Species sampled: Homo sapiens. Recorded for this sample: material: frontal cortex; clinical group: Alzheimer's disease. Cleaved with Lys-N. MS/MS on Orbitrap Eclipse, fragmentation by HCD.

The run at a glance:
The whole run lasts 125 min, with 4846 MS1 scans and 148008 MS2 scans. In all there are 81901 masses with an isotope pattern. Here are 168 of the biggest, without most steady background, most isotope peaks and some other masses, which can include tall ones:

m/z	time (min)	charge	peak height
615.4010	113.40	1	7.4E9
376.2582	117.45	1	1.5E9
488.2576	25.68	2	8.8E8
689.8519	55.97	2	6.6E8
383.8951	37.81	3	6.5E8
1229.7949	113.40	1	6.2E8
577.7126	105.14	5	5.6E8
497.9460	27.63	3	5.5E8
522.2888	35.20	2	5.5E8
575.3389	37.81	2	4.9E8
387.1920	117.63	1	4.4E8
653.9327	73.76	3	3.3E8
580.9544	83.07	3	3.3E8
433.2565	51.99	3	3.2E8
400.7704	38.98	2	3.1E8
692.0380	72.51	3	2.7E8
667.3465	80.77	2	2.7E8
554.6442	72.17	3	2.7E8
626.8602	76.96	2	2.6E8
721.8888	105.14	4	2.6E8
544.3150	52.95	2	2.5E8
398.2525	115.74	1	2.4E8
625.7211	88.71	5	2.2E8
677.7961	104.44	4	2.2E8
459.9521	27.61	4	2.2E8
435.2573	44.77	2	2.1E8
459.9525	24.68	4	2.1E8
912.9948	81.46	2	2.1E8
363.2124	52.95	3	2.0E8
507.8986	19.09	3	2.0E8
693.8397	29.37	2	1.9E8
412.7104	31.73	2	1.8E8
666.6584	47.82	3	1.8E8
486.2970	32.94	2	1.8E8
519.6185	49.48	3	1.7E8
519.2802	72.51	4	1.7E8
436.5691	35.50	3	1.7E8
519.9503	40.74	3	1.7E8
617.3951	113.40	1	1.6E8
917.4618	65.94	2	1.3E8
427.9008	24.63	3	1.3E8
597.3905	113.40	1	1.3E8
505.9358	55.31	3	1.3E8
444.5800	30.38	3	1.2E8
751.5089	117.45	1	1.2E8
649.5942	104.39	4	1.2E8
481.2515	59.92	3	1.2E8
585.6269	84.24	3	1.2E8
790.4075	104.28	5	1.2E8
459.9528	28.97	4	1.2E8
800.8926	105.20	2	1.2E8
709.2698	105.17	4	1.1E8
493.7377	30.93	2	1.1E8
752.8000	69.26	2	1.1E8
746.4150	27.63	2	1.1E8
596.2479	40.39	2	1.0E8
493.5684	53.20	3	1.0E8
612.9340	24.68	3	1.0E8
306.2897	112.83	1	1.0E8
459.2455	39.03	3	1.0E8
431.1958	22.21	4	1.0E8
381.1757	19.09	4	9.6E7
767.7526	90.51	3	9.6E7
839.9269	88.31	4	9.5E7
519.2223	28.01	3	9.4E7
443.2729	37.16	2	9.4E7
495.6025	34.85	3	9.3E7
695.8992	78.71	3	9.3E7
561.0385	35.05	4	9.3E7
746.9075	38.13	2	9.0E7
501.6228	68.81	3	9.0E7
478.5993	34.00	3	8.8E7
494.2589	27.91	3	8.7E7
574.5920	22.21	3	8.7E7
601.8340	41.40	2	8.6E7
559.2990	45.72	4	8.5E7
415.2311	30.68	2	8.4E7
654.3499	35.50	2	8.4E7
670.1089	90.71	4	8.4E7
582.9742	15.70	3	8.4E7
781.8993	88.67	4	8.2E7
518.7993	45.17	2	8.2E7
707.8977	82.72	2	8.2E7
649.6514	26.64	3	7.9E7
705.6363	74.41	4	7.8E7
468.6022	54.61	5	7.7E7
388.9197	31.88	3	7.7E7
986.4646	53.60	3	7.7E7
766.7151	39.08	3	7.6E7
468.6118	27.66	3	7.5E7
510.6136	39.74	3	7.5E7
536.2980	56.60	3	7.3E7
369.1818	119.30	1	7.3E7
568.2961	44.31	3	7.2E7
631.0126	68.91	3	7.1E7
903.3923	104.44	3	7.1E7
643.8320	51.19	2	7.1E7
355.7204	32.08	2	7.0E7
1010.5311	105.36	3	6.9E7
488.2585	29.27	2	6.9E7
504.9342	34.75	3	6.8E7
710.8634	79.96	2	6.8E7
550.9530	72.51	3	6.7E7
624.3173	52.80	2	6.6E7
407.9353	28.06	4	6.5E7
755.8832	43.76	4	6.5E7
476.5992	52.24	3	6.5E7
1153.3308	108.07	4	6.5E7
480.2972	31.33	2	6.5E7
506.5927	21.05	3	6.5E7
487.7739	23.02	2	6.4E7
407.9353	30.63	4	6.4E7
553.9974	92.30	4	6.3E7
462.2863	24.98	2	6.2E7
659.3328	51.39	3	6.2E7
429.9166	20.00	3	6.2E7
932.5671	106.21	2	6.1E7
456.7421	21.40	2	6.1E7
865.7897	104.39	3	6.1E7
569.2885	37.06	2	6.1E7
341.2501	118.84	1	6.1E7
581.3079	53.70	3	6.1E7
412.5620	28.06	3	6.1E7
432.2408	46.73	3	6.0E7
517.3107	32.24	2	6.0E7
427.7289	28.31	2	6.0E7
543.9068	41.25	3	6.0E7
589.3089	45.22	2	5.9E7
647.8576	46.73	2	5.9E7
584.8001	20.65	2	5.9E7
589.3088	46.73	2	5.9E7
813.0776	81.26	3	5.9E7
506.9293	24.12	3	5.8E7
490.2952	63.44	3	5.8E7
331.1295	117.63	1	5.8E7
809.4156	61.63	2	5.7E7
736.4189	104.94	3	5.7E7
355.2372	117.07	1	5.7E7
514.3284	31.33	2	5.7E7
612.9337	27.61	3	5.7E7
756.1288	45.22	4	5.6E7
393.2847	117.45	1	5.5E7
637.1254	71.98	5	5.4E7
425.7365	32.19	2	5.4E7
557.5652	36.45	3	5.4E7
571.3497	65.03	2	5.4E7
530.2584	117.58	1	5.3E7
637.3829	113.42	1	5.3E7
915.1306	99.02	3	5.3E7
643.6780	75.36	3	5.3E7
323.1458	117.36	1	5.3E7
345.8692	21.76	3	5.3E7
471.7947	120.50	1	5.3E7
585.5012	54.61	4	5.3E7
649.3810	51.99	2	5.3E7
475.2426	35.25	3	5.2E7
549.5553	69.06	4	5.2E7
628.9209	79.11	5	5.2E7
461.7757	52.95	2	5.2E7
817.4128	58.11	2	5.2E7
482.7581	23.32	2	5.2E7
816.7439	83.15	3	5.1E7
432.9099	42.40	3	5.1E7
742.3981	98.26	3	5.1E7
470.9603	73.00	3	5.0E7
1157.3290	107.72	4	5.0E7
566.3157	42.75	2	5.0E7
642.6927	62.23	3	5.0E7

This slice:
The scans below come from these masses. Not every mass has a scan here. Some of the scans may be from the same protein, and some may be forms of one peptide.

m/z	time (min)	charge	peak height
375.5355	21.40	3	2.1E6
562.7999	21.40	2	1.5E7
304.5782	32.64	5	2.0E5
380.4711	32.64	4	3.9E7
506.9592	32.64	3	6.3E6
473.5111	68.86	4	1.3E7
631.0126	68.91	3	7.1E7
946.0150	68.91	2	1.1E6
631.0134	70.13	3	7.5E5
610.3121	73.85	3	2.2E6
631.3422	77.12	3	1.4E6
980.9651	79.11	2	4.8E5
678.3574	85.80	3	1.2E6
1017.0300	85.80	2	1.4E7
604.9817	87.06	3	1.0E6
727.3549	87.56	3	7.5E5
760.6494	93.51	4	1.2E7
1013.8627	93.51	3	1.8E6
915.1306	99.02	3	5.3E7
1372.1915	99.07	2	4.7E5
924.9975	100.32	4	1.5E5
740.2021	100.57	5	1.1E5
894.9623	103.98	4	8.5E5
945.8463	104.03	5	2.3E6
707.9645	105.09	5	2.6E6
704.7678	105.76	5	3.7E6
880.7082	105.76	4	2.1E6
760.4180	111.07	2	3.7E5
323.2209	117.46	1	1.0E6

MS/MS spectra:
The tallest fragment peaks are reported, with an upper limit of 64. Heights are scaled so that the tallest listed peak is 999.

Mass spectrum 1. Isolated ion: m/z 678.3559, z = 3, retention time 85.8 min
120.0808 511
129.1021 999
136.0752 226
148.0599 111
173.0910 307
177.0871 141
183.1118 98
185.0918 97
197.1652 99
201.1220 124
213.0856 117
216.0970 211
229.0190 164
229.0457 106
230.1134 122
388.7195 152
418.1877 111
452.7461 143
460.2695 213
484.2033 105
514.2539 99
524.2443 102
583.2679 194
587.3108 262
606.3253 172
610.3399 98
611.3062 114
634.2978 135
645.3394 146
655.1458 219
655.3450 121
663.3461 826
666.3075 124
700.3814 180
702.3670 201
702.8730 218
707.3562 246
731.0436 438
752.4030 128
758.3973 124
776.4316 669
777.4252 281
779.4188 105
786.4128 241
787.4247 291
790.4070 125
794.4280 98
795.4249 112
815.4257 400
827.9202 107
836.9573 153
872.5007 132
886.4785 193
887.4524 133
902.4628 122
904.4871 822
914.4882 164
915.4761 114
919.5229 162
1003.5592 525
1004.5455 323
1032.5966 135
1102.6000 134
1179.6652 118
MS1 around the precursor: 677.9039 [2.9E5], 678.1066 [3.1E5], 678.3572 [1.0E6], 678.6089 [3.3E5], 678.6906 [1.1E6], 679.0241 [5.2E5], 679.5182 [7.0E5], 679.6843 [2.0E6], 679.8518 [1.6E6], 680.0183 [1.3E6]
Marked peaks:
| m/z | ion |
|---|---|
| 230.1134 | y2 |
| 606.3253 | b6 |
| 663.3461 | b7 |
| 776.4316 | b8 |
| 388.7195 | b8^2 |
| 904.4871 | b9 |
| 452.7461 | b9^2 |
| 1003.5592 | b10 |
| 213.0856 | y2-NH3 |
| 514.2539 | y5-NH3 |
| 645.3394 | b7-H2O |
| 886.4785 | b9-H2O |
| 887.4524 | b9-NH3 |
| 216.0970 | internal SAG |
| 120.0808 | immonium F |
Best candidate: KFTASAGIQVVGDDLTVTNP
Match confidence: high, 90%
Also possible: -

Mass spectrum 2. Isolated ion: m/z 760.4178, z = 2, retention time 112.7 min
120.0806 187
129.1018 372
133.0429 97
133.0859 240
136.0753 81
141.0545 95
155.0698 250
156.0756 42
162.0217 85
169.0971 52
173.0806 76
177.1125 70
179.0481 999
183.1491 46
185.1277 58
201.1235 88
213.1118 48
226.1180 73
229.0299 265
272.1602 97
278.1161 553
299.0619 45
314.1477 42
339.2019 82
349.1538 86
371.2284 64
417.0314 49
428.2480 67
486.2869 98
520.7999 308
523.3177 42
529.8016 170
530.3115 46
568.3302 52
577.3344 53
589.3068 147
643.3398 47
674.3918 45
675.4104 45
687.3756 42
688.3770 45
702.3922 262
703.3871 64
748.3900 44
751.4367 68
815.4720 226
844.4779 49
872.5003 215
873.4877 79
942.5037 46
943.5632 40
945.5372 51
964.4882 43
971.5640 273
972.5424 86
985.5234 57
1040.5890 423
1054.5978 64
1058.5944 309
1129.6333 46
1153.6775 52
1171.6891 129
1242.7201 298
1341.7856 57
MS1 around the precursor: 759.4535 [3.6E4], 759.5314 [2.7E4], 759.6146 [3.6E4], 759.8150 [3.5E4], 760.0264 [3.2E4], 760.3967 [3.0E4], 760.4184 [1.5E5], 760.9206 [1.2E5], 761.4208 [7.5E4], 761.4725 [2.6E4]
Marked peaks:
| m/z | ion |
|---|---|
| 179.0481 | y1 |
| 278.1161 | y2 |
| 349.1538 | y3 |
| 589.3068 | b6 |
| 702.3922 | b7 |
| 815.4720 | b8 |
| 872.5003 | b9 |
| 971.5640 | b10 |
| 486.2869 | b10^2 |
| 1058.5944 | b11 |
| 529.8016 | b11^2 |
| 1171.6891 | b12 |
| 1242.7201 | b13 |
| 1341.7856 | b14 |
| 1040.5890 | b11-H2O |
| 520.7999 | b11-H2O^2 |
| 1153.6775 | b12-H2O |
| 577.3344 | b12-H2O^2 |
| 674.3918 | a7 |
| 185.1277 | internal AI |
| 201.1235 | internal SL |
| 272.1602 | internal SLA |
| 314.1477 | internal GANA |
| 371.2284 | internal VSLA |
| 120.0806 | immonium F |
| 133.0429 | immonium C(cam) |
Best candidate: KFGANAILGVSLAVC(+57.02)
Match confidence: very high, 99%
Also possible: -

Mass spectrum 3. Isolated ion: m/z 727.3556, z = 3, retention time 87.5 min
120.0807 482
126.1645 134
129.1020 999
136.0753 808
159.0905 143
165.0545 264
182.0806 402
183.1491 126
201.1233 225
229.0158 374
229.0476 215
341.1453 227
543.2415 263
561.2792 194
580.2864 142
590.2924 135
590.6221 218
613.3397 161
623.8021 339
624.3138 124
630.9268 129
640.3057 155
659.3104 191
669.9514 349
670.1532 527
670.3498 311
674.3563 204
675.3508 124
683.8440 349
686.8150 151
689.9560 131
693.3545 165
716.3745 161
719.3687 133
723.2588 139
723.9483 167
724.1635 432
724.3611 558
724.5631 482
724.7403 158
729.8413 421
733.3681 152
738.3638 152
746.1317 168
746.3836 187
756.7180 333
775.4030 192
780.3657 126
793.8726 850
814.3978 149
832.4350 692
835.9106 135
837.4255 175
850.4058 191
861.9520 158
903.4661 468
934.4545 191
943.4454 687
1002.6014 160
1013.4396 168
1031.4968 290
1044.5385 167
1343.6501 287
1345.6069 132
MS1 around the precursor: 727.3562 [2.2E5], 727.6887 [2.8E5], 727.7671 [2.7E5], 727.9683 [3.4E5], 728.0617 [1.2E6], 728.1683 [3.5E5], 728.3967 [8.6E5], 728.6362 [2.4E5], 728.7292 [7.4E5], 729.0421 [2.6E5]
Marked peaks:
| m/z | ion |
|---|---|
| 182.0806 | y1 |
| 934.4545 | y8 |
| 543.2415 | b5 |
| 580.2864 | b10^2 |
| 623.8021 | b11^2 |
| 1343.6501 | b12 |
| 729.8413 | b13^2 |
| 793.8726 | b14^2 |
| 850.4058 | b15^2 |
| 943.4454 | b17^2 |
| 341.1453 | internal PDQ |
| 136.0753 | immonium Y |
Best candidate: KSPDDPSRYISPDQLADLY
Match confidence: very high, 99%
Also possible: -

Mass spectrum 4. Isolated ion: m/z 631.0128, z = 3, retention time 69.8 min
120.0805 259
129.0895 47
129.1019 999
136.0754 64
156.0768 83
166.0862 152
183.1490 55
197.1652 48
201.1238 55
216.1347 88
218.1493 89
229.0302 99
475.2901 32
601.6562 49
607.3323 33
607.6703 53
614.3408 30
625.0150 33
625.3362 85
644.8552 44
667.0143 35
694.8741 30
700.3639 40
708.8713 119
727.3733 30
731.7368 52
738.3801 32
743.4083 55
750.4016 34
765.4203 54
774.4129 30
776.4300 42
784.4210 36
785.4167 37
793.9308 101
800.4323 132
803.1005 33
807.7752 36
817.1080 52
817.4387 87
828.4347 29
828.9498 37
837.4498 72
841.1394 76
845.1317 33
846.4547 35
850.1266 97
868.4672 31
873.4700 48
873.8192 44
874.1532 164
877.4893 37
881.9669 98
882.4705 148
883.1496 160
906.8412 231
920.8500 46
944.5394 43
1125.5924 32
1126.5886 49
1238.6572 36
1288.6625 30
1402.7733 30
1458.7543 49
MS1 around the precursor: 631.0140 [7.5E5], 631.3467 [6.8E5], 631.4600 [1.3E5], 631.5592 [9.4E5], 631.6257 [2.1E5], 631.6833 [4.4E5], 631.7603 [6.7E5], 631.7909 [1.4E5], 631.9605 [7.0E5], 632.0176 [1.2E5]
Marked peaks:
| m/z | ion |
|---|---|
| 218.1493 | y2 |
| 475.2901 | y5 |
| 743.4083 | y13^2 |
| 800.4323 | y14^2 |
| 881.9669 | y15^2 |
| 708.8713 | b11^2 |
| 765.4203 | b12^2 |
| 793.9308 | b13^2 |
| 837.4498 | b14^2 |
| 201.1238 | y2-NH3 |
| 614.3408 | y11-NH3^2 |
| 873.4700 | y15-NH3^2 |
| 700.3639 | b11-NH3^2 |
| 785.4167 | b13-NH3^2 |
| 828.4347 | b14-H2O^2 |
| 828.9498 | b14-NH3^2 |
| 625.0150 | precursor-H2O^3 |
| 625.3362 | precursor-NH3^3 |
| 136.0754 | immonium Y |
| 882.4705 | y15^2+i |
Best candidate: KYNQLLRIEEELGSKA
Match confidence: high, 90%
Also possible: -

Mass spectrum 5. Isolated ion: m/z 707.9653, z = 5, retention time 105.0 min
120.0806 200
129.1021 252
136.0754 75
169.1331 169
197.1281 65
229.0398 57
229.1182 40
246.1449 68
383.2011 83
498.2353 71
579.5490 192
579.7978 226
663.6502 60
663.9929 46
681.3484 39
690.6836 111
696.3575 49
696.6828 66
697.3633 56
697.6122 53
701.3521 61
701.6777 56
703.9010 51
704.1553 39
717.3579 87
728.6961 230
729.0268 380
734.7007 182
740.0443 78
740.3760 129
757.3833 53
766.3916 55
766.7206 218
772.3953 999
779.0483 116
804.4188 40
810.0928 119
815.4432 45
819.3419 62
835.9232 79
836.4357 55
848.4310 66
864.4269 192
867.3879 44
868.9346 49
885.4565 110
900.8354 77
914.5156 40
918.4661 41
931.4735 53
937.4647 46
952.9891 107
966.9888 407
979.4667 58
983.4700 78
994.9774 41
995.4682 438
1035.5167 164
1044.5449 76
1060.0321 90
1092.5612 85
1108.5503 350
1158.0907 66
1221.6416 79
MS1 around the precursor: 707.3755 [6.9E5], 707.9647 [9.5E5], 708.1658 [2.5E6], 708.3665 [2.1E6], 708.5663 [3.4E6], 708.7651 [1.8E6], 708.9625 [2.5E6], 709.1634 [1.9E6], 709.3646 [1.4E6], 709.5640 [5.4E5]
Marked peaks:
| m/z | ion |
|---|---|
| 246.1449 | y2 |
| 383.2011 | y3 |
| 1060.0321 | y19^2 |
| 740.0443 | y20^3 |
| 1158.0907 | y21^2 |
| 772.3953 | y21^3 |
| 810.0928 | y22^3 |
| 717.3579 | b6 |
| 864.4269 | b7 |
| 995.4682 | b8 |
| 498.2353 | b8^2 |
| 1108.5503 | b9 |
| 1221.6416 | b10 |
| 229.1182 | y2-NH3 |
| 931.4735 | b8-CH4SO |
| 836.4357 | a7 |
| 120.0806 | immonium F |
| 136.0754 | immonium Y |
| 740.3760 | y20^3+i |
Best candidate: KLAM(+15.99)QEFMILPVGAANFREAMRIGAEVYHNL
Match confidence: high, 85%
Also possible: KLAMQEFM(+15.99)ILPVGAANFREAMRIGAEVYHNL (very low, 5%)

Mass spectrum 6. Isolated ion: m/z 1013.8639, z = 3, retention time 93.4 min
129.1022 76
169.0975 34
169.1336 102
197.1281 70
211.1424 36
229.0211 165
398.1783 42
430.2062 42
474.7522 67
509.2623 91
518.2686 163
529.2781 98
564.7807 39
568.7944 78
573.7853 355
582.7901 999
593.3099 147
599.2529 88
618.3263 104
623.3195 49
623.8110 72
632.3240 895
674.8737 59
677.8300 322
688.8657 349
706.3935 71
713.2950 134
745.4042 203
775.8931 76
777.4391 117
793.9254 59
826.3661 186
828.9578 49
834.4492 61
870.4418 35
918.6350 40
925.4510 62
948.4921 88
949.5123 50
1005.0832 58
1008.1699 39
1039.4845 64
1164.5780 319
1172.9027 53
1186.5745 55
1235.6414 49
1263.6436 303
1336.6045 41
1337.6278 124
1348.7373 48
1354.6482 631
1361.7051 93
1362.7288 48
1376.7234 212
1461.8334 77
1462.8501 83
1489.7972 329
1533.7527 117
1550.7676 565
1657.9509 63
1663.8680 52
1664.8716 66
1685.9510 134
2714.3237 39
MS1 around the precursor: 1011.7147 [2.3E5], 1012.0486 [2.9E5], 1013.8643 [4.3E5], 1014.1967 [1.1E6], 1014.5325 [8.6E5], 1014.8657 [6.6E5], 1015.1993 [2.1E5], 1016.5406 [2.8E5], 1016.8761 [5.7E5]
Marked peaks:
| m/z | ion |
|---|---|
| 398.1783 | y4 |
| 599.2529 | y7 |
| 713.2950 | y8 |
| 826.3661 | y9 |
| 925.4510 | y10 |
| 1039.4845 | y11 |
| 1186.5745 | y12 |
| 1354.6482 | y14 |
| 677.8300 | y14^2 |
| 1550.7676 | y16 |
| 775.8931 | y16^2 |
| 1663.8680 | y17 |
| 593.3099 | b5 |
| 706.3935 | b6 |
| 777.4391 | b7 |
| 834.4492 | b8 |
| 948.4921 | b9 |
| 474.7522 | b9^2 |
| 518.2686 | b10^2 |
| 1164.5780 | b11 |
| 582.7901 | b11^2 |
| 1263.6436 | b12 |
| 632.3240 | b12^2 |
| 1376.7234 | b13 |
| 688.8657 | b13^2 |
| 1489.7972 | b14 |
| 745.4042 | b14^2 |
| 793.9254 | b15^2 |
| 1685.9510 | b16 |
| 1337.6278 | y14-NH3 |
| 1533.7527 | y16-NH3 |
| 509.2623 | b10-H2O^2 |
| 573.7853 | b11-H2O^2 |
| 623.3195 | b12-H2O^2 |
| 623.8110 | b12-NH3^2 |
| 1235.6414 | a12 |
| 1348.7373 | a13 |
| 1008.1699 | precursor-NH3^3 |
| 169.0975 | internal PA |
| 169.1336 | internal PV-CO |
| 197.1281 | internal PV |
| 211.1424 | internal LP |
| 430.2062 | internal PAFN |
| 529.2781 | internal PAFNV |
| 1664.8716 | y17+i |
Best candidate: RHIADLAGNSEVILPVPAFNVINGGSHAGN
Match confidence: very high, 99%
Also possible: -

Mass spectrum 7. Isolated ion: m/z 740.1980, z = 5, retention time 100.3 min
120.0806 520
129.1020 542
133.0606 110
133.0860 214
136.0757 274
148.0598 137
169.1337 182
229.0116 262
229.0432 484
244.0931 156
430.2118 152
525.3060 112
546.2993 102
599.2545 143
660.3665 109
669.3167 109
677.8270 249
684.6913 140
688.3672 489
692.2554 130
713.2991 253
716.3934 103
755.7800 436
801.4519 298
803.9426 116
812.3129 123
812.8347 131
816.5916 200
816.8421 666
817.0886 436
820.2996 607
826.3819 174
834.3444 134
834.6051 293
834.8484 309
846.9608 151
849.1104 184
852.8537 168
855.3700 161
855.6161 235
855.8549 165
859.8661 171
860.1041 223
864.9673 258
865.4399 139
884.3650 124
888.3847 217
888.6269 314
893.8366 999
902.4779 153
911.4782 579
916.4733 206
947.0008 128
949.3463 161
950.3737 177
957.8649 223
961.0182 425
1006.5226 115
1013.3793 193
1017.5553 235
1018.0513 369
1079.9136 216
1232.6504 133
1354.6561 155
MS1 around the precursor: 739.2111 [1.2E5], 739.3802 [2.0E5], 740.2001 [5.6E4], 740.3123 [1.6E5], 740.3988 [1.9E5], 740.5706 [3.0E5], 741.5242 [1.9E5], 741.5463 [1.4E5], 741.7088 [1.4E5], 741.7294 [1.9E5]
Relative to scan 6, this peptide measures about 657.38 Da heavier. Recurring here: scan 6's y7, y8, y9, y14 and y14^2. Shifted by that mass, divided by the ion's charge: scan 6's b10^2 to 846.9608 (b16^2 here), b11^2 to 911.4782 (b17^2 here), b12^2 to 961.0182 (b18^2 here), b13^2 to 1017.5553 (b19^2 here).
Marked peaks:
| m/z | ion |
|---|---|
| 133.0606 | y1 |
| 599.2545 | y7 |
| 713.2991 | y8 |
| 826.3819 | y9 |
| 1354.6561 | y14 |
| 677.8270 | y14^2 |
| 846.9608 | b16^2 |
| 911.4782 | b17^2 |
| 961.0182 | b18^2 |
| 1017.5553 | b19^2 |
| 716.3934 | b20^3 |
| 957.8649 | b27^3 |
| 244.0931 | y3-NH3 |
| 669.3167 | y14-NH3^2 |
| 902.4779 | b17-H2O^2 |
| 120.0806 | immonium F |
| 136.0757 | immonium Y |
| 1018.0513 | b19^2+i |
Best candidate: KGVPLYRHIADLAGNSEVILPVPAFNVINGGSHAGN
Match confidence: high, 90%
Also possible: -

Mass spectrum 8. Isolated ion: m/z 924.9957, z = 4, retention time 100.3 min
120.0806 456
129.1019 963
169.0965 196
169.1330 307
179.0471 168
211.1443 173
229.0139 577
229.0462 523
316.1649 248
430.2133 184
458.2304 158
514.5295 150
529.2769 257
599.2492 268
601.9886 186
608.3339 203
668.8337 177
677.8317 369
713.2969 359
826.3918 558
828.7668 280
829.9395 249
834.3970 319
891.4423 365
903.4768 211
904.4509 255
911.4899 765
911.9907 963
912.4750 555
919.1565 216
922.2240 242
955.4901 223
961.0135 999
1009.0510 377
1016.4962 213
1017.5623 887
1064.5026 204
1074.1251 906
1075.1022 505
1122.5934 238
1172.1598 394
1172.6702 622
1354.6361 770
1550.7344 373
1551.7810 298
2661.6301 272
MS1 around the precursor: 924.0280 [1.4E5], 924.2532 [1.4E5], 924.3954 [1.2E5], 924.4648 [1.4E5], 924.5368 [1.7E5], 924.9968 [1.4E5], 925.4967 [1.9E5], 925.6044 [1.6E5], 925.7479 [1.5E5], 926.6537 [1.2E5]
The same neutral mass as scan 7, at another charge and at about the same time. Shared peaks include that scan's b17^2, b18^2, b19^2, y7, y8, y9, y14 and y14^2.
Marked peaks:
| m/z | ion |
|---|---|
| 599.2492 | y7 |
| 713.2969 | y8 |
| 826.3918 | y9 |
| 1354.6361 | y14 |
| 677.8317 | y14^2 |
| 911.4899 | b17^2 |
| 961.0135 | b18^2 |
| 1017.5623 | b19^2 |
| 1172.1598 | b22^2 |
| 668.8337 | y14-H2O^2 |
| 169.0965 | b2-NH3 |
| 1009.0510 | b19-NH3^2 |
| 316.1649 | internal PAF |
| 529.2769 | internal PAFNV |
| 120.0806 | immonium F |
| 911.9907 | b17^2+i |
| 1172.6702 | b22^2+i |
Best candidate: KGVPLYRHIADLAGNSEVILPVPAFNVINGGSHAGN
Match confidence: low, 60%
Also possible: other (low, 40%)

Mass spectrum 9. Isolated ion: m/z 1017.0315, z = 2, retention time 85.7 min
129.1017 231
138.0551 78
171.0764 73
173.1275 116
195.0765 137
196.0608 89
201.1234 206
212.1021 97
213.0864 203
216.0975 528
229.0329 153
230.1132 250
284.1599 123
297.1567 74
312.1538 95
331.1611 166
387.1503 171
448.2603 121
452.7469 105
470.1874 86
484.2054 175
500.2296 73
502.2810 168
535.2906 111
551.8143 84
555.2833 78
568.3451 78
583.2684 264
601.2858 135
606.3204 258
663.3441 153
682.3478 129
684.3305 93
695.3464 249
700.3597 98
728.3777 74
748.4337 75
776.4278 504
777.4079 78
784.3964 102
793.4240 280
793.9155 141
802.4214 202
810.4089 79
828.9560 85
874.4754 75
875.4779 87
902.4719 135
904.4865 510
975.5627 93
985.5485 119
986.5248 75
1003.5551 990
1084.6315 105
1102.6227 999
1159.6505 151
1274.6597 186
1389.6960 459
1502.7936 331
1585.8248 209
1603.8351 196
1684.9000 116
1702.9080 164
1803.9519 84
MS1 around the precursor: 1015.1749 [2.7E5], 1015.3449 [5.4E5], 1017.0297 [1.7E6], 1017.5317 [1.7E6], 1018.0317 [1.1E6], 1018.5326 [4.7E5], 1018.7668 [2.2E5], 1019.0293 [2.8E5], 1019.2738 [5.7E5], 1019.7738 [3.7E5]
Same neutral mass as scan 1, in a different charge state and at about the same time. Shared peaks include that scan's b6, b7, b8, b9, b10 and y2.
Marked peaks:
| m/z | ion |
|---|---|
| 230.1132 | y2 |
| 331.1611 | y3 |
| 1585.8248 | y16 |
| 448.2603 | b4 |
| 535.2906 | b5 |
| 606.3204 | b6 |
| 663.3441 | b7 |
| 776.4278 | b8 |
| 904.4865 | b9 |
| 1003.5551 | b10 |
| 502.2810 | b10^2 |
| 1102.6227 | b11 |
| 551.8143 | b11^2 |
| 1159.6505 | b12 |
| 1274.6597 | b13 |
| 1389.6960 | b14 |
| 695.3464 | b14^2 |
| 1502.7936 | b15 |
| 1603.8351 | b16 |
| 802.4214 | b16^2 |
| 1702.9080 | b17 |
| 1803.9519 | b18 |
| 902.4719 | b18^2 |
| 212.1021 | y2-H2O |
| 213.0864 | y2-NH3 |
| 985.5485 | b10-H2O |
| 986.5248 | b10-NH3 |
| 1084.6315 | b11-H2O |
| 793.4240 | b16-H2O^2 |
| 793.9155 | b16-NH3^2 |
| 1684.9000 | b17-H2O |
| 748.4337 | a8 |
| 975.5627 | a10 |
| 173.1275 | internal TV-CO |
| 201.1234 | internal TV |
| 216.0975 | internal TN |
| 387.1503 | internal VGDD |
Best candidate: KFTASAGIQVVGDDLTVTNP
Match confidence: very high, 99%
Also possible: -

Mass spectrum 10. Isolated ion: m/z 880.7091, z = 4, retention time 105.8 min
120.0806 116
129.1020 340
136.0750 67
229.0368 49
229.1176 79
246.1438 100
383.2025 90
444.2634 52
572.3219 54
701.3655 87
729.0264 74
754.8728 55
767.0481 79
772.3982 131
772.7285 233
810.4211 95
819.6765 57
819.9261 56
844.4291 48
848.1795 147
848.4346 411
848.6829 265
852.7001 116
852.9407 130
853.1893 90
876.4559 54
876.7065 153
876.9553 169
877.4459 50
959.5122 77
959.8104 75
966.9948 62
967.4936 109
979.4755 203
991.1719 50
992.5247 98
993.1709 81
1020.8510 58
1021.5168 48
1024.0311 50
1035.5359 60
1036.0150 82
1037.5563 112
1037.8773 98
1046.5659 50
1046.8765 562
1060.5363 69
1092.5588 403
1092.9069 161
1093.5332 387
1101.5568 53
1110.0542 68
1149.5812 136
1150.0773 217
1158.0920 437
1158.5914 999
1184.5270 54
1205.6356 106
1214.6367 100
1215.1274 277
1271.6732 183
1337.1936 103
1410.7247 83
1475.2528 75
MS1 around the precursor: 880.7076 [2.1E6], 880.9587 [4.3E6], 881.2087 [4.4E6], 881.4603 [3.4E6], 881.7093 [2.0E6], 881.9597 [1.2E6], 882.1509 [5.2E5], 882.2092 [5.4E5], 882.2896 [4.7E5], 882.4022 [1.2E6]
Relative to scan 5, the neutral mass is about 15.98 Da lighter. Recurring here: scan 5's y2, y3, y21^2 and y21^3. Shifted by that mass: that scan's b6 to 701.3655, b7 to 848.4346, b8 to 979.4755, b9 to 1092.5588, b10 to 1205.6356.
Marked peaks:
| m/z | ion |
|---|---|
| 246.1438 | y2 |
| 383.2025 | y3 |
| 1158.0920 | y21^2 |
| 772.3982 | y21^3 |
| 1214.6367 | y22^2 |
| 848.6829 | y30^4 |
| 444.2634 | b4 |
| 572.3219 | b5 |
| 701.3655 | b6 |
| 848.4346 | b7 |
| 979.4755 | b8 |
| 1092.5588 | b9 |
| 1205.6356 | b10 |
| 229.1176 | y2-NH3 |
| 1149.5812 | y21-NH3^2 |
| 876.4559 | precursor-NH3^4 |
| 120.0806 | immonium F |
| 136.0750 | immonium Y |
| 772.7285 | y21^3+i |
| 876.7065 | precursor-NH3^4+i |
| 876.9553 | precursor-NH3^4+2i |
| 1150.0773 | y21-NH3^2+i |
| 1158.5914 | y21^2+i |
Best candidate: KLAMQEFMILPVGAANFREAMRIGAEVYHNL
Match confidence: high, 90%
Also possible: -

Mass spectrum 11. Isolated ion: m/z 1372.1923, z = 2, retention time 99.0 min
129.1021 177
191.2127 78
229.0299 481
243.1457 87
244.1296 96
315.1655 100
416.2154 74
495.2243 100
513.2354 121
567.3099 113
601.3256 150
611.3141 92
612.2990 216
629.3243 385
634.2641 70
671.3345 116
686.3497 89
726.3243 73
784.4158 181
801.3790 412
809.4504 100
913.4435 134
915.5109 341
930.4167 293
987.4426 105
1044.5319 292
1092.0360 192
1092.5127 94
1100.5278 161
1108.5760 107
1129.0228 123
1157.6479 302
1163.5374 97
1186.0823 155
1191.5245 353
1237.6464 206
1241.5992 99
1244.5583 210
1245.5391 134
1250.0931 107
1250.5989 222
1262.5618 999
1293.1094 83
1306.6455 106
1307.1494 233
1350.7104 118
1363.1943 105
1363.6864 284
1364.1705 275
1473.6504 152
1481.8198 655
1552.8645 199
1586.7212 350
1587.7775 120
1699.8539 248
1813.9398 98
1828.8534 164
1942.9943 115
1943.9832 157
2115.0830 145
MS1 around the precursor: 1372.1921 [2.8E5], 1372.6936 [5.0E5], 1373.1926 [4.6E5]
Marked peaks:
| m/z | ion |
|---|---|
| 915.5109 | y8 |
| 1157.6479 | y10 |
| 1481.8198 | y13 |
| 1552.8645 | y14 |
| 1813.9398 | y17 |
| 1942.9943 | y18 |
| 2115.0830 | y20 |
| 244.1296 | b2 |
| 315.1655 | b3 |
| 416.2154 | b4 |
| 629.3243 | b6 |
| 686.3497 | b7 |
| 801.3790 | b8 |
| 930.4167 | b9 |
| 987.4426 | b10 |
| 1191.5245 | b12 |
| 1262.5618 | b13 |
| 1473.6504 | b15 |
| 1586.7212 | b16 |
| 1699.8539 | b17 |
| 1828.8534 | b18 |
| 1100.5278 | b21^2 |
| 1129.0228 | b22^2 |
| 1250.0931 | b24^2 |
| 1306.6455 | b25^2 |
| 513.2354 | b5-NH3 |
| 611.3141 | b6-H2O |
| 612.2990 | b6-NH3 |
| 1244.5583 | b13-H2O |
| 1245.5391 | b13-NH3 |
| 1092.0360 | b21-NH3^2 |
| 1241.5992 | b24-NH3^2 |
| 601.3256 | a6 |
| 1163.5374 | a12 |
| 1363.1943 | precursor-H2O^2 |
| 1363.6864 | precursor-NH3^2 |
| 243.1457 | internal NK |
| 567.3099 | internal PNILE |
| 1250.5989 | b24^2+i |
| 1307.1494 | b25^2+i |
| 1943.9832 | y18+i |
Best candidate: KDATNVGDEGGFAPNILENKEGLELL
Match confidence: very high, 99%
Also possible: -

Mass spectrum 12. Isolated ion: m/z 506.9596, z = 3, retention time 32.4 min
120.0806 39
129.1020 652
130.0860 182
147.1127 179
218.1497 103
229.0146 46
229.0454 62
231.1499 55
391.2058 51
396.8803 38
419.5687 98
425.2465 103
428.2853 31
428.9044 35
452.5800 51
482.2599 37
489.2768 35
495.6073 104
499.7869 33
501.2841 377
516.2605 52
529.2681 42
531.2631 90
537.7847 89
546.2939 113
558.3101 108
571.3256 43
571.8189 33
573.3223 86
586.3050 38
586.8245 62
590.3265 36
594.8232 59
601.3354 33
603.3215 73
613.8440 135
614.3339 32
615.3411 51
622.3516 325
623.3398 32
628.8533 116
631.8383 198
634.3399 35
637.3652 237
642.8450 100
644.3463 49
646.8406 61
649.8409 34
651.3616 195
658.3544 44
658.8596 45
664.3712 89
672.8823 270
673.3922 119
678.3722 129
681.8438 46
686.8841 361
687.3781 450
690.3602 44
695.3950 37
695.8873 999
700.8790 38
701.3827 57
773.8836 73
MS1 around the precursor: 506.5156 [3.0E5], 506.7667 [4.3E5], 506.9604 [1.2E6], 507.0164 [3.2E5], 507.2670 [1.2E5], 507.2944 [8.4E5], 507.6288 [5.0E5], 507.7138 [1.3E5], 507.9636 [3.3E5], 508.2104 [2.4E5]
Marked peaks:
| m/z | ion |
|---|---|
| 147.1127 | y1 |
| 218.1497 | y2 |
| 428.2853 | y4 |
| 586.8245 | y10^2 |
| 622.3516 | y11^2 |
| 695.8873 | y12^2 |
| 489.2768 | b8^2 |
| 546.2939 | b9^2 |
| 594.8232 | b10^2 |
| 651.3616 | b11^2 |
| 686.8841 | b12^2 |
| 129.1020 | y1-H2O |
| 130.0860 | y1-NH3 |
| 613.8440 | y11-NH3^2 |
| 687.3781 | y12-NH3^2 |
| 537.7847 | b9-NH3^2 |
| 586.3050 | b10-NH3^2 |
| 642.8450 | b11-NH3^2 |
| 678.3722 | b12-NH3^2 |
| 501.2841 | precursor-NH3^3 |
| 120.0806 | immonium F |
Best candidate: KFAGRNFRNPLAK
Match confidence: very high, 99%
Also possible: -

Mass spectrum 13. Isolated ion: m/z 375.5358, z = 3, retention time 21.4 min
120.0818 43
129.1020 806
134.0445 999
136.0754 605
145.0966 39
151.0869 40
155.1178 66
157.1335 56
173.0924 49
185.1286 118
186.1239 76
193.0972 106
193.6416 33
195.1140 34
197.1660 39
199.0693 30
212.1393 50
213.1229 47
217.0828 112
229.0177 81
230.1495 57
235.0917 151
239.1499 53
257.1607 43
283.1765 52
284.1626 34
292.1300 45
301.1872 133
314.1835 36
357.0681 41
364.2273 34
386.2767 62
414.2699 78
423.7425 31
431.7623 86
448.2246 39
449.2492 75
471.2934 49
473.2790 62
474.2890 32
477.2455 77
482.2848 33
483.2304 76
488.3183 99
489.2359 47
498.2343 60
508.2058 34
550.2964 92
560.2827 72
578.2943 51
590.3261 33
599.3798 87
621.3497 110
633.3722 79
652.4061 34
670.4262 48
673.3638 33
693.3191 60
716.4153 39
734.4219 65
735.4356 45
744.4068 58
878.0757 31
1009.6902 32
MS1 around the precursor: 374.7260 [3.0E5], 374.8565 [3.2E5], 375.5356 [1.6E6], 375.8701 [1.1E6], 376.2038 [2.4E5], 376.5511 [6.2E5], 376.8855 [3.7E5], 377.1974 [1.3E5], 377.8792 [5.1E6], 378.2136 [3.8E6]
Marked peaks:
| m/z | ion |
|---|---|
| 134.0445 | y1 |
| 235.0917 | y2 |
| 448.2246 | y9^2 |
| 230.1495 | b2 |
| 301.1872 | b3 |
| 414.2699 | b4 |
| 471.2934 | b5 |
| 599.3798 | b6 |
| 670.4262 | b7 |
| 364.2273 | b8^2 |
| 217.0828 | y2-H2O |
| 508.2058 | y5-H2O |
| 693.3191 | y7-H2O |
| 212.1393 | b2-H2O |
| 213.1229 | b2-NH3 |
| 283.1765 | b3-H2O |
| 284.1626 | b3-NH3 |
| 652.4061 | b7-H2O |
| 386.2767 | a4 |
| 145.0966 | internal TA-CO |
| 157.1335 | internal AI-CO |
| 173.0924 | internal TA |
| 185.1286 | internal AI |
| 186.1239 | internal GK |
| 257.1607 | internal GKA |
| 292.1300 | internal AGY |
| 314.1835 | internal GKAG |
| 136.0754 | immonium Y |
Best candidate: KTAIGKAGYTD
Match confidence: very high, 99%
Also possible: -

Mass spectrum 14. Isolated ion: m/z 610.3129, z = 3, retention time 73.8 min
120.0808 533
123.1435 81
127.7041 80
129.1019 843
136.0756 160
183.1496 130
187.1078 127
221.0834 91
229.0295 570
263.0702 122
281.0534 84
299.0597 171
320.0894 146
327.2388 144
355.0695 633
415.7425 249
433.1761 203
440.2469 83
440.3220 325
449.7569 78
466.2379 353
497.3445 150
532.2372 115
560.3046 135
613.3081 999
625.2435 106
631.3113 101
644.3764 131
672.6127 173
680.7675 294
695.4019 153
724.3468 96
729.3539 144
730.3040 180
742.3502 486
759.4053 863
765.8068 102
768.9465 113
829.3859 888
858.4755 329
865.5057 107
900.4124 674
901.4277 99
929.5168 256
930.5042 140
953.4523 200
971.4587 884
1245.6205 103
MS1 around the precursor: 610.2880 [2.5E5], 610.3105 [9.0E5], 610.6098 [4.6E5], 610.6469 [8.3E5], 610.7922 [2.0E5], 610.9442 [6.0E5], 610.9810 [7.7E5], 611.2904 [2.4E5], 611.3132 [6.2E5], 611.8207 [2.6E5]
Marked peaks:
| m/z | ion |
|---|---|
| 466.2379 | y4 |
| 613.3081 | y5 |
| 742.3502 | y6 |
| 829.3859 | y7 |
| 900.4124 | y8 |
| 971.4587 | y9 |
| 327.2388 | b3 |
| 440.3220 | b4 |
| 497.3445 | b5 |
| 644.3764 | b6 |
| 759.4053 | b7 |
| 858.4755 | b8 |
| 929.5168 | b9 |
| 724.3468 | y6-H2O |
| 953.4523 | y9-H2O |
| 263.0702 | internal M(+15.99)D |
| 320.0894 | internal GM(+15.99)D |
| 433.1761 | internal IGM(+15.99)D |
| 120.0808 | immonium F |
Best candidate: KVVIGM(+15.99)DVAASEFFRSG
Match confidence: very high, 99%
Also possible: -

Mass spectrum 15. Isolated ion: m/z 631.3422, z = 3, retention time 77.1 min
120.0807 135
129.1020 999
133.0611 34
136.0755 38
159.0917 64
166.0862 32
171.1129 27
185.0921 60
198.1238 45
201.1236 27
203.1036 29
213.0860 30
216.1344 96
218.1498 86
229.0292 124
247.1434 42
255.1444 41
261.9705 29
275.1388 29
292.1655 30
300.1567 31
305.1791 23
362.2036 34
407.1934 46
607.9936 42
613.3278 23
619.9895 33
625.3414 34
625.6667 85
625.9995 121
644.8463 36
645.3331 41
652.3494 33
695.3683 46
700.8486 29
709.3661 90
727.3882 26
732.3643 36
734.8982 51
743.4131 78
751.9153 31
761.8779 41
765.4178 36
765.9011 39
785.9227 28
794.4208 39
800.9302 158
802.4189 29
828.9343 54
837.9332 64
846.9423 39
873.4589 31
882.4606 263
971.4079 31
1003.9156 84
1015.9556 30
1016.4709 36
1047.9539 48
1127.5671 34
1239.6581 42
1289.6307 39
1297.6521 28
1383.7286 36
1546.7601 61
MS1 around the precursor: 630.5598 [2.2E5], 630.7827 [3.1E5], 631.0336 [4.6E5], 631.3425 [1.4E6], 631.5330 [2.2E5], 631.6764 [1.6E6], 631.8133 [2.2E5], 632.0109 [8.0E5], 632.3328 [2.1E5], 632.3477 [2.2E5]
Compared with scan 4, the neutral mass is about 0.99 Da heavier. Shared peaks include that scan's y2 and y13^2. Moved by the same mass, divided by the ion's charge: that scan's b11^2 to 709.3661, b12^2 to 765.9011, b13^2 to 794.4208, b14^2 to 837.9332, y14^2 to 800.9302.
Marked peaks:
| m/z | ion |
|---|---|
| 218.1498 | y2 |
| 305.1791 | y3 |
| 362.2036 | y4 |
| 743.4131 | y13^2 |
| 800.9302 | y14^2 |
| 882.4606 | y15^2 |
| 292.1655 | b2 |
| 407.1934 | b3 |
| 644.8463 | b10^2 |
| 709.3661 | b11^2 |
| 765.9011 | b12^2 |
| 794.4208 | b13^2 |
| 837.9332 | b14^2 |
| 201.1236 | y2-NH3 |
| 734.8982 | y13-NH3^2 |
| 873.4589 | y15-H2O^2 |
| 275.1388 | b2-NH3 |
| 700.8486 | b11-NH3^2 |
| 828.9343 | b14-H2O^2 |
| 625.3414 | precursor-H2O^3 |
| 625.6667 | precursor-NH3^3 |
| 300.1567 | internal ELG |
| 136.0755 | immonium Y |
| 625.9995 | precursor-NH3^3+i |
Best candidate: KYN(+0.98)QLLRIEEELGSKA
Match confidence: very high, 99%
Also possible: -

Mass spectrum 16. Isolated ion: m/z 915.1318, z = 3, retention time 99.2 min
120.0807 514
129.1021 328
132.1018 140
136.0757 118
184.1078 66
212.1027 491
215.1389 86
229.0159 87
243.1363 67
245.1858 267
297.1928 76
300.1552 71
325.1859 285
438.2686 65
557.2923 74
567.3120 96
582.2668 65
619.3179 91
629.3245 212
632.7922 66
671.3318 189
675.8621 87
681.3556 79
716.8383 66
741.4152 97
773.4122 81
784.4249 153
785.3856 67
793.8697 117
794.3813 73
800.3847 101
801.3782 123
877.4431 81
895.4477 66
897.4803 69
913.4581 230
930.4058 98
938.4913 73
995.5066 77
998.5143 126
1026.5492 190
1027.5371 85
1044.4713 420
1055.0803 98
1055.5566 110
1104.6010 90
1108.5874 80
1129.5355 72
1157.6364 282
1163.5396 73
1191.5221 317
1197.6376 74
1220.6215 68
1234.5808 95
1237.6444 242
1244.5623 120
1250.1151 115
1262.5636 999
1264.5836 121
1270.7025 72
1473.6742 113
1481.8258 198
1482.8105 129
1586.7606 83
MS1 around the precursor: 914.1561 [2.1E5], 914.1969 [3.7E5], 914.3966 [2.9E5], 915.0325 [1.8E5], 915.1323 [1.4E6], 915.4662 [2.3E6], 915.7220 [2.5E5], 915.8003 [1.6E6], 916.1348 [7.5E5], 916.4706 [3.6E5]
Same neutral mass as scan 11, at another charge and at about the same time. Recurring here: scan 11's b8, b9, b12, b13, b15, b24^2, y10 and y13.
Marked peaks:
| m/z | ion |
|---|---|
| 132.1018 | y1 |
| 245.1858 | y2 |
| 1157.6364 | y10 |
| 1270.7025 | y11 |
| 1481.8258 | y13 |
| 741.4152 | y13^2 |
| 629.3245 | b6 |
| 801.3782 | b8 |
| 930.4058 | b9 |
| 1044.4713 | b11 |
| 1191.5221 | b12 |
| 1262.5636 | b13 |
| 1473.6742 | b15 |
| 1586.7606 | b16 |
| 793.8697 | b16^2 |
| 1250.1151 | b24^2 |
| 1026.5492 | y9-H2O |
| 1027.5371 | y9-NH3 |
| 1244.5623 | b13-H2O |
| 1163.5396 | a12 |
| 184.1078 | internal PN-CO |
| 212.1027 | internal PN |
| 300.1552 | internal EGL |
| 325.1859 | internal PNI |
| 438.2686 | internal PNIL |
| 567.3120 | internal PNILE |
| 681.3556 | internal PNILEN |
| 120.0807 | immonium F |
Best candidate: KDATNVGDEGGFAPNILENKEGLELL
Match confidence: high, 90%
Also possible: -

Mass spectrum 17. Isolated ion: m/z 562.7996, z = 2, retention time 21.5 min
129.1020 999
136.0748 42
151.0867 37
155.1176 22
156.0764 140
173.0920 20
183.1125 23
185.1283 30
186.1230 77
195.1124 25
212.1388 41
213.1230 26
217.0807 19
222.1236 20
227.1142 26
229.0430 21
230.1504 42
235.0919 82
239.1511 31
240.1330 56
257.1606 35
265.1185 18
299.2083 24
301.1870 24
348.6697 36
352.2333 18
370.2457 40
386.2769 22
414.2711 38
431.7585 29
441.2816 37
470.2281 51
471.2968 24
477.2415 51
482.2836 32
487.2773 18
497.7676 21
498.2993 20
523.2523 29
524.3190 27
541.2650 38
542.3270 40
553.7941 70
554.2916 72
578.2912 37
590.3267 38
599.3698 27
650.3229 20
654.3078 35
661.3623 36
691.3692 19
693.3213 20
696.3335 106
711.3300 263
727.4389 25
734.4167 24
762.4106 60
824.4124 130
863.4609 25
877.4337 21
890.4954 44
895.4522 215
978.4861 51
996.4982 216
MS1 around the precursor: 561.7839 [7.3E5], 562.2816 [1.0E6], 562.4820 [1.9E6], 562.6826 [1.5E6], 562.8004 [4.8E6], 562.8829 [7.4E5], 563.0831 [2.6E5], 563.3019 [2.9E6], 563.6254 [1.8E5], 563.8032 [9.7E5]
Same neutral mass as scan 13, in a different charge state and at about the same time. Shared peaks include scan 13's b2, b3, b4, b5 and y2.
Marked peaks:
| m/z | ion |
|---|---|
| 235.0919 | y2 |
| 654.3078 | y6 |
| 711.3300 | y7 |
| 824.4124 | y8 |
| 895.4522 | y9 |
| 996.4982 | y10 |
| 230.1504 | b2 |
| 301.1870 | b3 |
| 414.2711 | b4 |
| 471.2968 | b5 |
| 727.4389 | b8 |
| 217.0807 | y2-H2O |
| 693.3213 | y7-H2O |
| 877.4337 | y9-H2O |
| 978.4861 | y10-H2O |
| 212.1388 | b2-H2O |
| 213.1230 | b2-NH3 |
| 487.2773 | b10-H2O^2 |
| 386.2769 | a4 |
| 553.7941 | precursor-H2O^2 |
| 554.2916 | precursor-NH3^2 |
| 257.1606 | internal GKA |
| 299.2083 | internal IGK |
| 370.2457 | internal AIGK |
| 136.0748 | immonium Y |
Best candidate: KTAIGKAGYTD
Match confidence: very high, 98%
Also possible: -

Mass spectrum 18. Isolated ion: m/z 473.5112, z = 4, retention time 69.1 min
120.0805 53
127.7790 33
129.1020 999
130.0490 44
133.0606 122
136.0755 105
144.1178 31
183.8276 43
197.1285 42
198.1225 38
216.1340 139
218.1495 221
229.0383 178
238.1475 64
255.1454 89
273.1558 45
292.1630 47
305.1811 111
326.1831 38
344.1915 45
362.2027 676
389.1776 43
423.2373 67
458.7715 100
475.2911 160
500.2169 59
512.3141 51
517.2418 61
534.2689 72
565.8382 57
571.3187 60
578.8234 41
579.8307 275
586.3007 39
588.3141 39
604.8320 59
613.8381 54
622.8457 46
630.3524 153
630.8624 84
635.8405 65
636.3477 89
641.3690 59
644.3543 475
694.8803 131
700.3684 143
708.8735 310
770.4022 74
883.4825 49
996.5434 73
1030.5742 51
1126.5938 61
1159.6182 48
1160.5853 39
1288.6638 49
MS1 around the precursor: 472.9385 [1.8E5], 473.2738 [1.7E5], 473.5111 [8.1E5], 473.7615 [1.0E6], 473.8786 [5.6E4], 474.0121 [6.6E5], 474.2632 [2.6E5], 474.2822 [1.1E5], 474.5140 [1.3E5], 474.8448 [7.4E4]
Same neutral mass as scan 4, in a different charge state. Shared peaks include that scan's b11^2, y2 and y5.
Marked peaks:
| m/z | ion |
|---|---|
| 218.1495 | y2 |
| 305.1811 | y3 |
| 362.2027 | y4 |
| 475.2911 | y5 |
| 238.1475 | y5^2 |
| 622.8457 | y11^2 |
| 588.3141 | y15^3 |
| 292.1630 | b2 |
| 534.2689 | b4 |
| 458.7715 | b7^2 |
| 579.8307 | b9^2 |
| 644.3543 | b10^2 |
| 708.8735 | b11^2 |
| 344.1915 | y4-H2O |
| 613.8381 | y11-H2O^2 |
| 389.1776 | b3-NH3 |
| 517.2418 | b4-NH3 |
| 571.3187 | b9-NH3^2 |
| 635.8405 | b10-NH3^2 |
| 700.3684 | b11-NH3^2 |
| 198.1225 | internal SK-H2O |
| 216.1340 | internal SK |
| 255.1454 | internal GSK-H2O |
| 273.1558 | internal GSK |
| 512.3141 | internal LRIE |
| 136.0755 | immonium Y |
| 636.3477 | b10-NH3^2+i |
Best candidate: KYNQLLRIEEELGSKA
Match confidence: very high, 99%
Also possible: -

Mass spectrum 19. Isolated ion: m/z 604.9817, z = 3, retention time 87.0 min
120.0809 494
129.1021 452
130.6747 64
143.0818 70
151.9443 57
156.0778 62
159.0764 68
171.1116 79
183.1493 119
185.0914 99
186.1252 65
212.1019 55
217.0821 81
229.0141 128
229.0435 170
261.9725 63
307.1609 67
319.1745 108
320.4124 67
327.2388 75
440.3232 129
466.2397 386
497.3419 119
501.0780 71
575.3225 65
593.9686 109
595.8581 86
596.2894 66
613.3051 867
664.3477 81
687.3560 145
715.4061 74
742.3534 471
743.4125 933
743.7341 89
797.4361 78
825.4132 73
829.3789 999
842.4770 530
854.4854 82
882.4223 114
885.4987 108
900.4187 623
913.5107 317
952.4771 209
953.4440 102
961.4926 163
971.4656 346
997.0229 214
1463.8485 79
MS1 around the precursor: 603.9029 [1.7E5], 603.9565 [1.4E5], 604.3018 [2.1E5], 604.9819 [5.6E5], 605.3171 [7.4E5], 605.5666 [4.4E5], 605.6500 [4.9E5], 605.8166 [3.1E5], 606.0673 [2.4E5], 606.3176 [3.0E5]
Compared with scan 14, the neutral mass is about 15.99 Da lighter. Recurring here: that scan's b4, b5, y4, y5, y6, y7, y8 and y9. Moved by the same mass: scan 14's b7 to 743.4125, b8 to 842.4770, b9 to 913.5107.
Marked peaks:
| m/z | ion |
|---|---|
| 319.1745 | y3 |
| 466.2397 | y4 |
| 613.3051 | y5 |
| 307.1609 | y5^2 |
| 742.3534 | y6 |
| 829.3789 | y7 |
| 900.4187 | y8 |
| 971.4656 | y9 |
| 327.2388 | b3 |
| 440.3232 | b4 |
| 497.3419 | b5 |
| 743.4125 | b7 |
| 842.4770 | b8 |
| 913.5107 | b9 |
| 596.2894 | y5-NH3 |
| 882.4223 | y8-H2O |
| 953.4440 | y9-H2O |
| 143.0818 | internal AA |
| 159.0764 | internal AS |
| 171.1116 | internal IG |
| 217.0821 | internal SE |
| 120.0809 | immonium F |
Best candidate: KVVIGMDVAASEFFRSG
Match confidence: very high, 99%
Also possible: -

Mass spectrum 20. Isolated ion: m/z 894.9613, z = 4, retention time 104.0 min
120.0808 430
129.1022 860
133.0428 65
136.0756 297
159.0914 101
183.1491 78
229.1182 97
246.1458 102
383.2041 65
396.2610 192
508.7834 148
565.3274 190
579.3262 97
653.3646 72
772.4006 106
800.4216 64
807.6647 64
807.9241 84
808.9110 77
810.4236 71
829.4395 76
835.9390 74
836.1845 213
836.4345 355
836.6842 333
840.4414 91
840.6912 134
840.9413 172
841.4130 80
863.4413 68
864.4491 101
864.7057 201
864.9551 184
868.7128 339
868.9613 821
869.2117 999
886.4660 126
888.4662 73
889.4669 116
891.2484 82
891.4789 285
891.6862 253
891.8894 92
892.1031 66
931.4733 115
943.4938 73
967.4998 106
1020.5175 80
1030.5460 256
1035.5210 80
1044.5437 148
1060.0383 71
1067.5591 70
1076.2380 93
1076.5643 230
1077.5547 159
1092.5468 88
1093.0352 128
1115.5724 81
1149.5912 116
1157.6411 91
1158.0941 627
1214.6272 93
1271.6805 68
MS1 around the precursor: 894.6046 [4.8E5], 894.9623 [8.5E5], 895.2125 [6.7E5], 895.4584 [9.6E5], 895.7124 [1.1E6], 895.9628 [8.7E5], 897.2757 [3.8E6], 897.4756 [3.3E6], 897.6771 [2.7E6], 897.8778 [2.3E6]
Marked peaks:
| m/z | ion |
|---|---|
| 246.1458 | y2 |
| 383.2041 | y3 |
| 1060.0383 | y19^2 |
| 1158.0941 | y21^2 |
| 772.4006 | y21^3 |
| 1214.6272 | y22^2 |
| 891.4789 | y24^3 |
| 1149.5912 | b9 |
| 829.4395 | b15^2 |
| 886.4660 | b16^2 |
| 229.1182 | y2-NH3 |
| 120.0808 | immonium F |
| 136.0756 | immonium Y |
Best candidate: KLAMQE(+57.02)FMILPVGAANFREAMRIGAEVYHNL
Match confidence: very low, 20%
Also possible: KLAMQEFM(+57.02)ILPVGAANFREAMRIGAEVYHNL (very low, 10%); KLAM(+57.02)QEFMILPVGAANFREAMRIGAEVYHNL (very low, 5%); other (moderate, 65%)

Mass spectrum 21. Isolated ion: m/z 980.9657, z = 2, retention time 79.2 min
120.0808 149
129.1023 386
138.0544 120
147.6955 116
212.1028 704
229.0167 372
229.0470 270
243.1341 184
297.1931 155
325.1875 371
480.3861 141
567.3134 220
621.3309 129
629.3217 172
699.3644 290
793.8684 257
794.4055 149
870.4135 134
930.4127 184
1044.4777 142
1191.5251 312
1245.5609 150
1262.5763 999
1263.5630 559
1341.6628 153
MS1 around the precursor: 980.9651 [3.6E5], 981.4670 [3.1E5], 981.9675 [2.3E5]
Relative to scan 11, this peptide measures about 782.45 Da lighter. Recurring here: that scan's b6, b9 and b12. Shifted by that mass: that scan's y13 to 699.3644 (y6 here).
Marked peaks:
| m/z | ion |
|---|---|
| 699.3644 | y6 |
| 629.3217 | b6 |
| 930.4127 | b9 |
| 1191.5251 | b12 |
| 793.8684 | b16^2 |
| 325.1875 | internal PNI |
| 567.3134 | internal PNILE |
| 120.0808 | immonium F |
Best candidate: KDATNVGDEGGFAPNILEN
Match confidence: high, 90%
Also possible: -

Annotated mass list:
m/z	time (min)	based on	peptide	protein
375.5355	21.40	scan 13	KTAIGKAGYTD	ENO1
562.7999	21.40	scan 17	KTAIGKAGYTD	ENO1
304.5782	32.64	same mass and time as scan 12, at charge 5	KFAGRNFRNPLAK	ENO1
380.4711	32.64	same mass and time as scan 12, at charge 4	KFAGRNFRNPLAK	ENO1
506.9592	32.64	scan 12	KFAGRNFRNPLAK	ENO1
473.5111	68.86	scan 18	KYNQLLRIEEELGSKA	ENO1
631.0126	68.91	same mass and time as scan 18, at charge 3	KYNQLLRIEEELGSKA	ENO1
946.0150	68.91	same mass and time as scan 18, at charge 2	KYNQLLRIEEELGSKA	ENO1
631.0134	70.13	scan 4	KYNQLLRIEEELGSKA	ENO1
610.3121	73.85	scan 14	KVVIGM(+15.99)DVAASEFFRSG	ENO1
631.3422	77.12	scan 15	KYN(+0.98)QLLRIEEELGSKA	ENO1
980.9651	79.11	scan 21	KDATNVGDEGGFAPNILEN	ENO1 (or a close relative)
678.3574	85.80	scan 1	KFTASAGIQVVGDDLTVTNP	ENO1
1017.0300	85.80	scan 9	KFTASAGIQVVGDDLTVTNP	ENO1
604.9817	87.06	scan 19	KVVIGMDVAASEFFRSG	ENO1
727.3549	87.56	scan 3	KSPDDPSRYISPDQLADLY	ENO1
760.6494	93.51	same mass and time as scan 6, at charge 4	RHIADLAGNSEVILPVPAFNVINGGSHAGN	ENO1
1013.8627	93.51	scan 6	RHIADLAGNSEVILPVPAFNVINGGSHAGN	ENO1
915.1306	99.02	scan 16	KDATNVGDEGGFAPNILENKEGLELL	ENO1
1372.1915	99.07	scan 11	KDATNVGDEGGFAPNILENKEGLELL	ENO1
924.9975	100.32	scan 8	KGVPLYRHIADLAGNSEVILPVPAFNVINGGSHAGN (uncertain)	ENO1, if the peptide is right
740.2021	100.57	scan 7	KGVPLYRHIADLAGNSEVILPVPAFNVINGGSHAGN	ENO1
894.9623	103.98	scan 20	KLAMQE(+57.02)FMILPVGAANFREAMRIGAEVYHNL (only a guess)	ENO1, if the peptide is right
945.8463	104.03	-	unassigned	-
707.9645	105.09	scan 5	KLAM(+15.99)QEFMILPVGAANFREAMRIGAEVYHNL (site uncertain)	ENO1
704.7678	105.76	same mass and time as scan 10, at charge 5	KLAMQEFMILPVGAANFREAMRIGAEVYHNL	ENO1
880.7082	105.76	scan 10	KLAMQEFMILPVGAANFREAMRIGAEVYHNL	ENO1
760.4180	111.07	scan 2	KFGANAILGVSLAVC(+57.02)	ENO1 (or a close relative)
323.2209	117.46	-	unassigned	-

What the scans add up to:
- Scans 1, 2, 3, 4, 5, 6, 7, 9, 10, 11, 12, 13, 14, 15, 16, 17, 18, 19 and 21: 12 peptides of Alpha-enolase (ENO1, P06733). These scans cover residues 105-119, 126-192, 202-255, 262-280, 306-325 and 406-434 of its 434 residues. 2 of the peptides could also come from a close relative. Scans 8 and 20 may belong here too.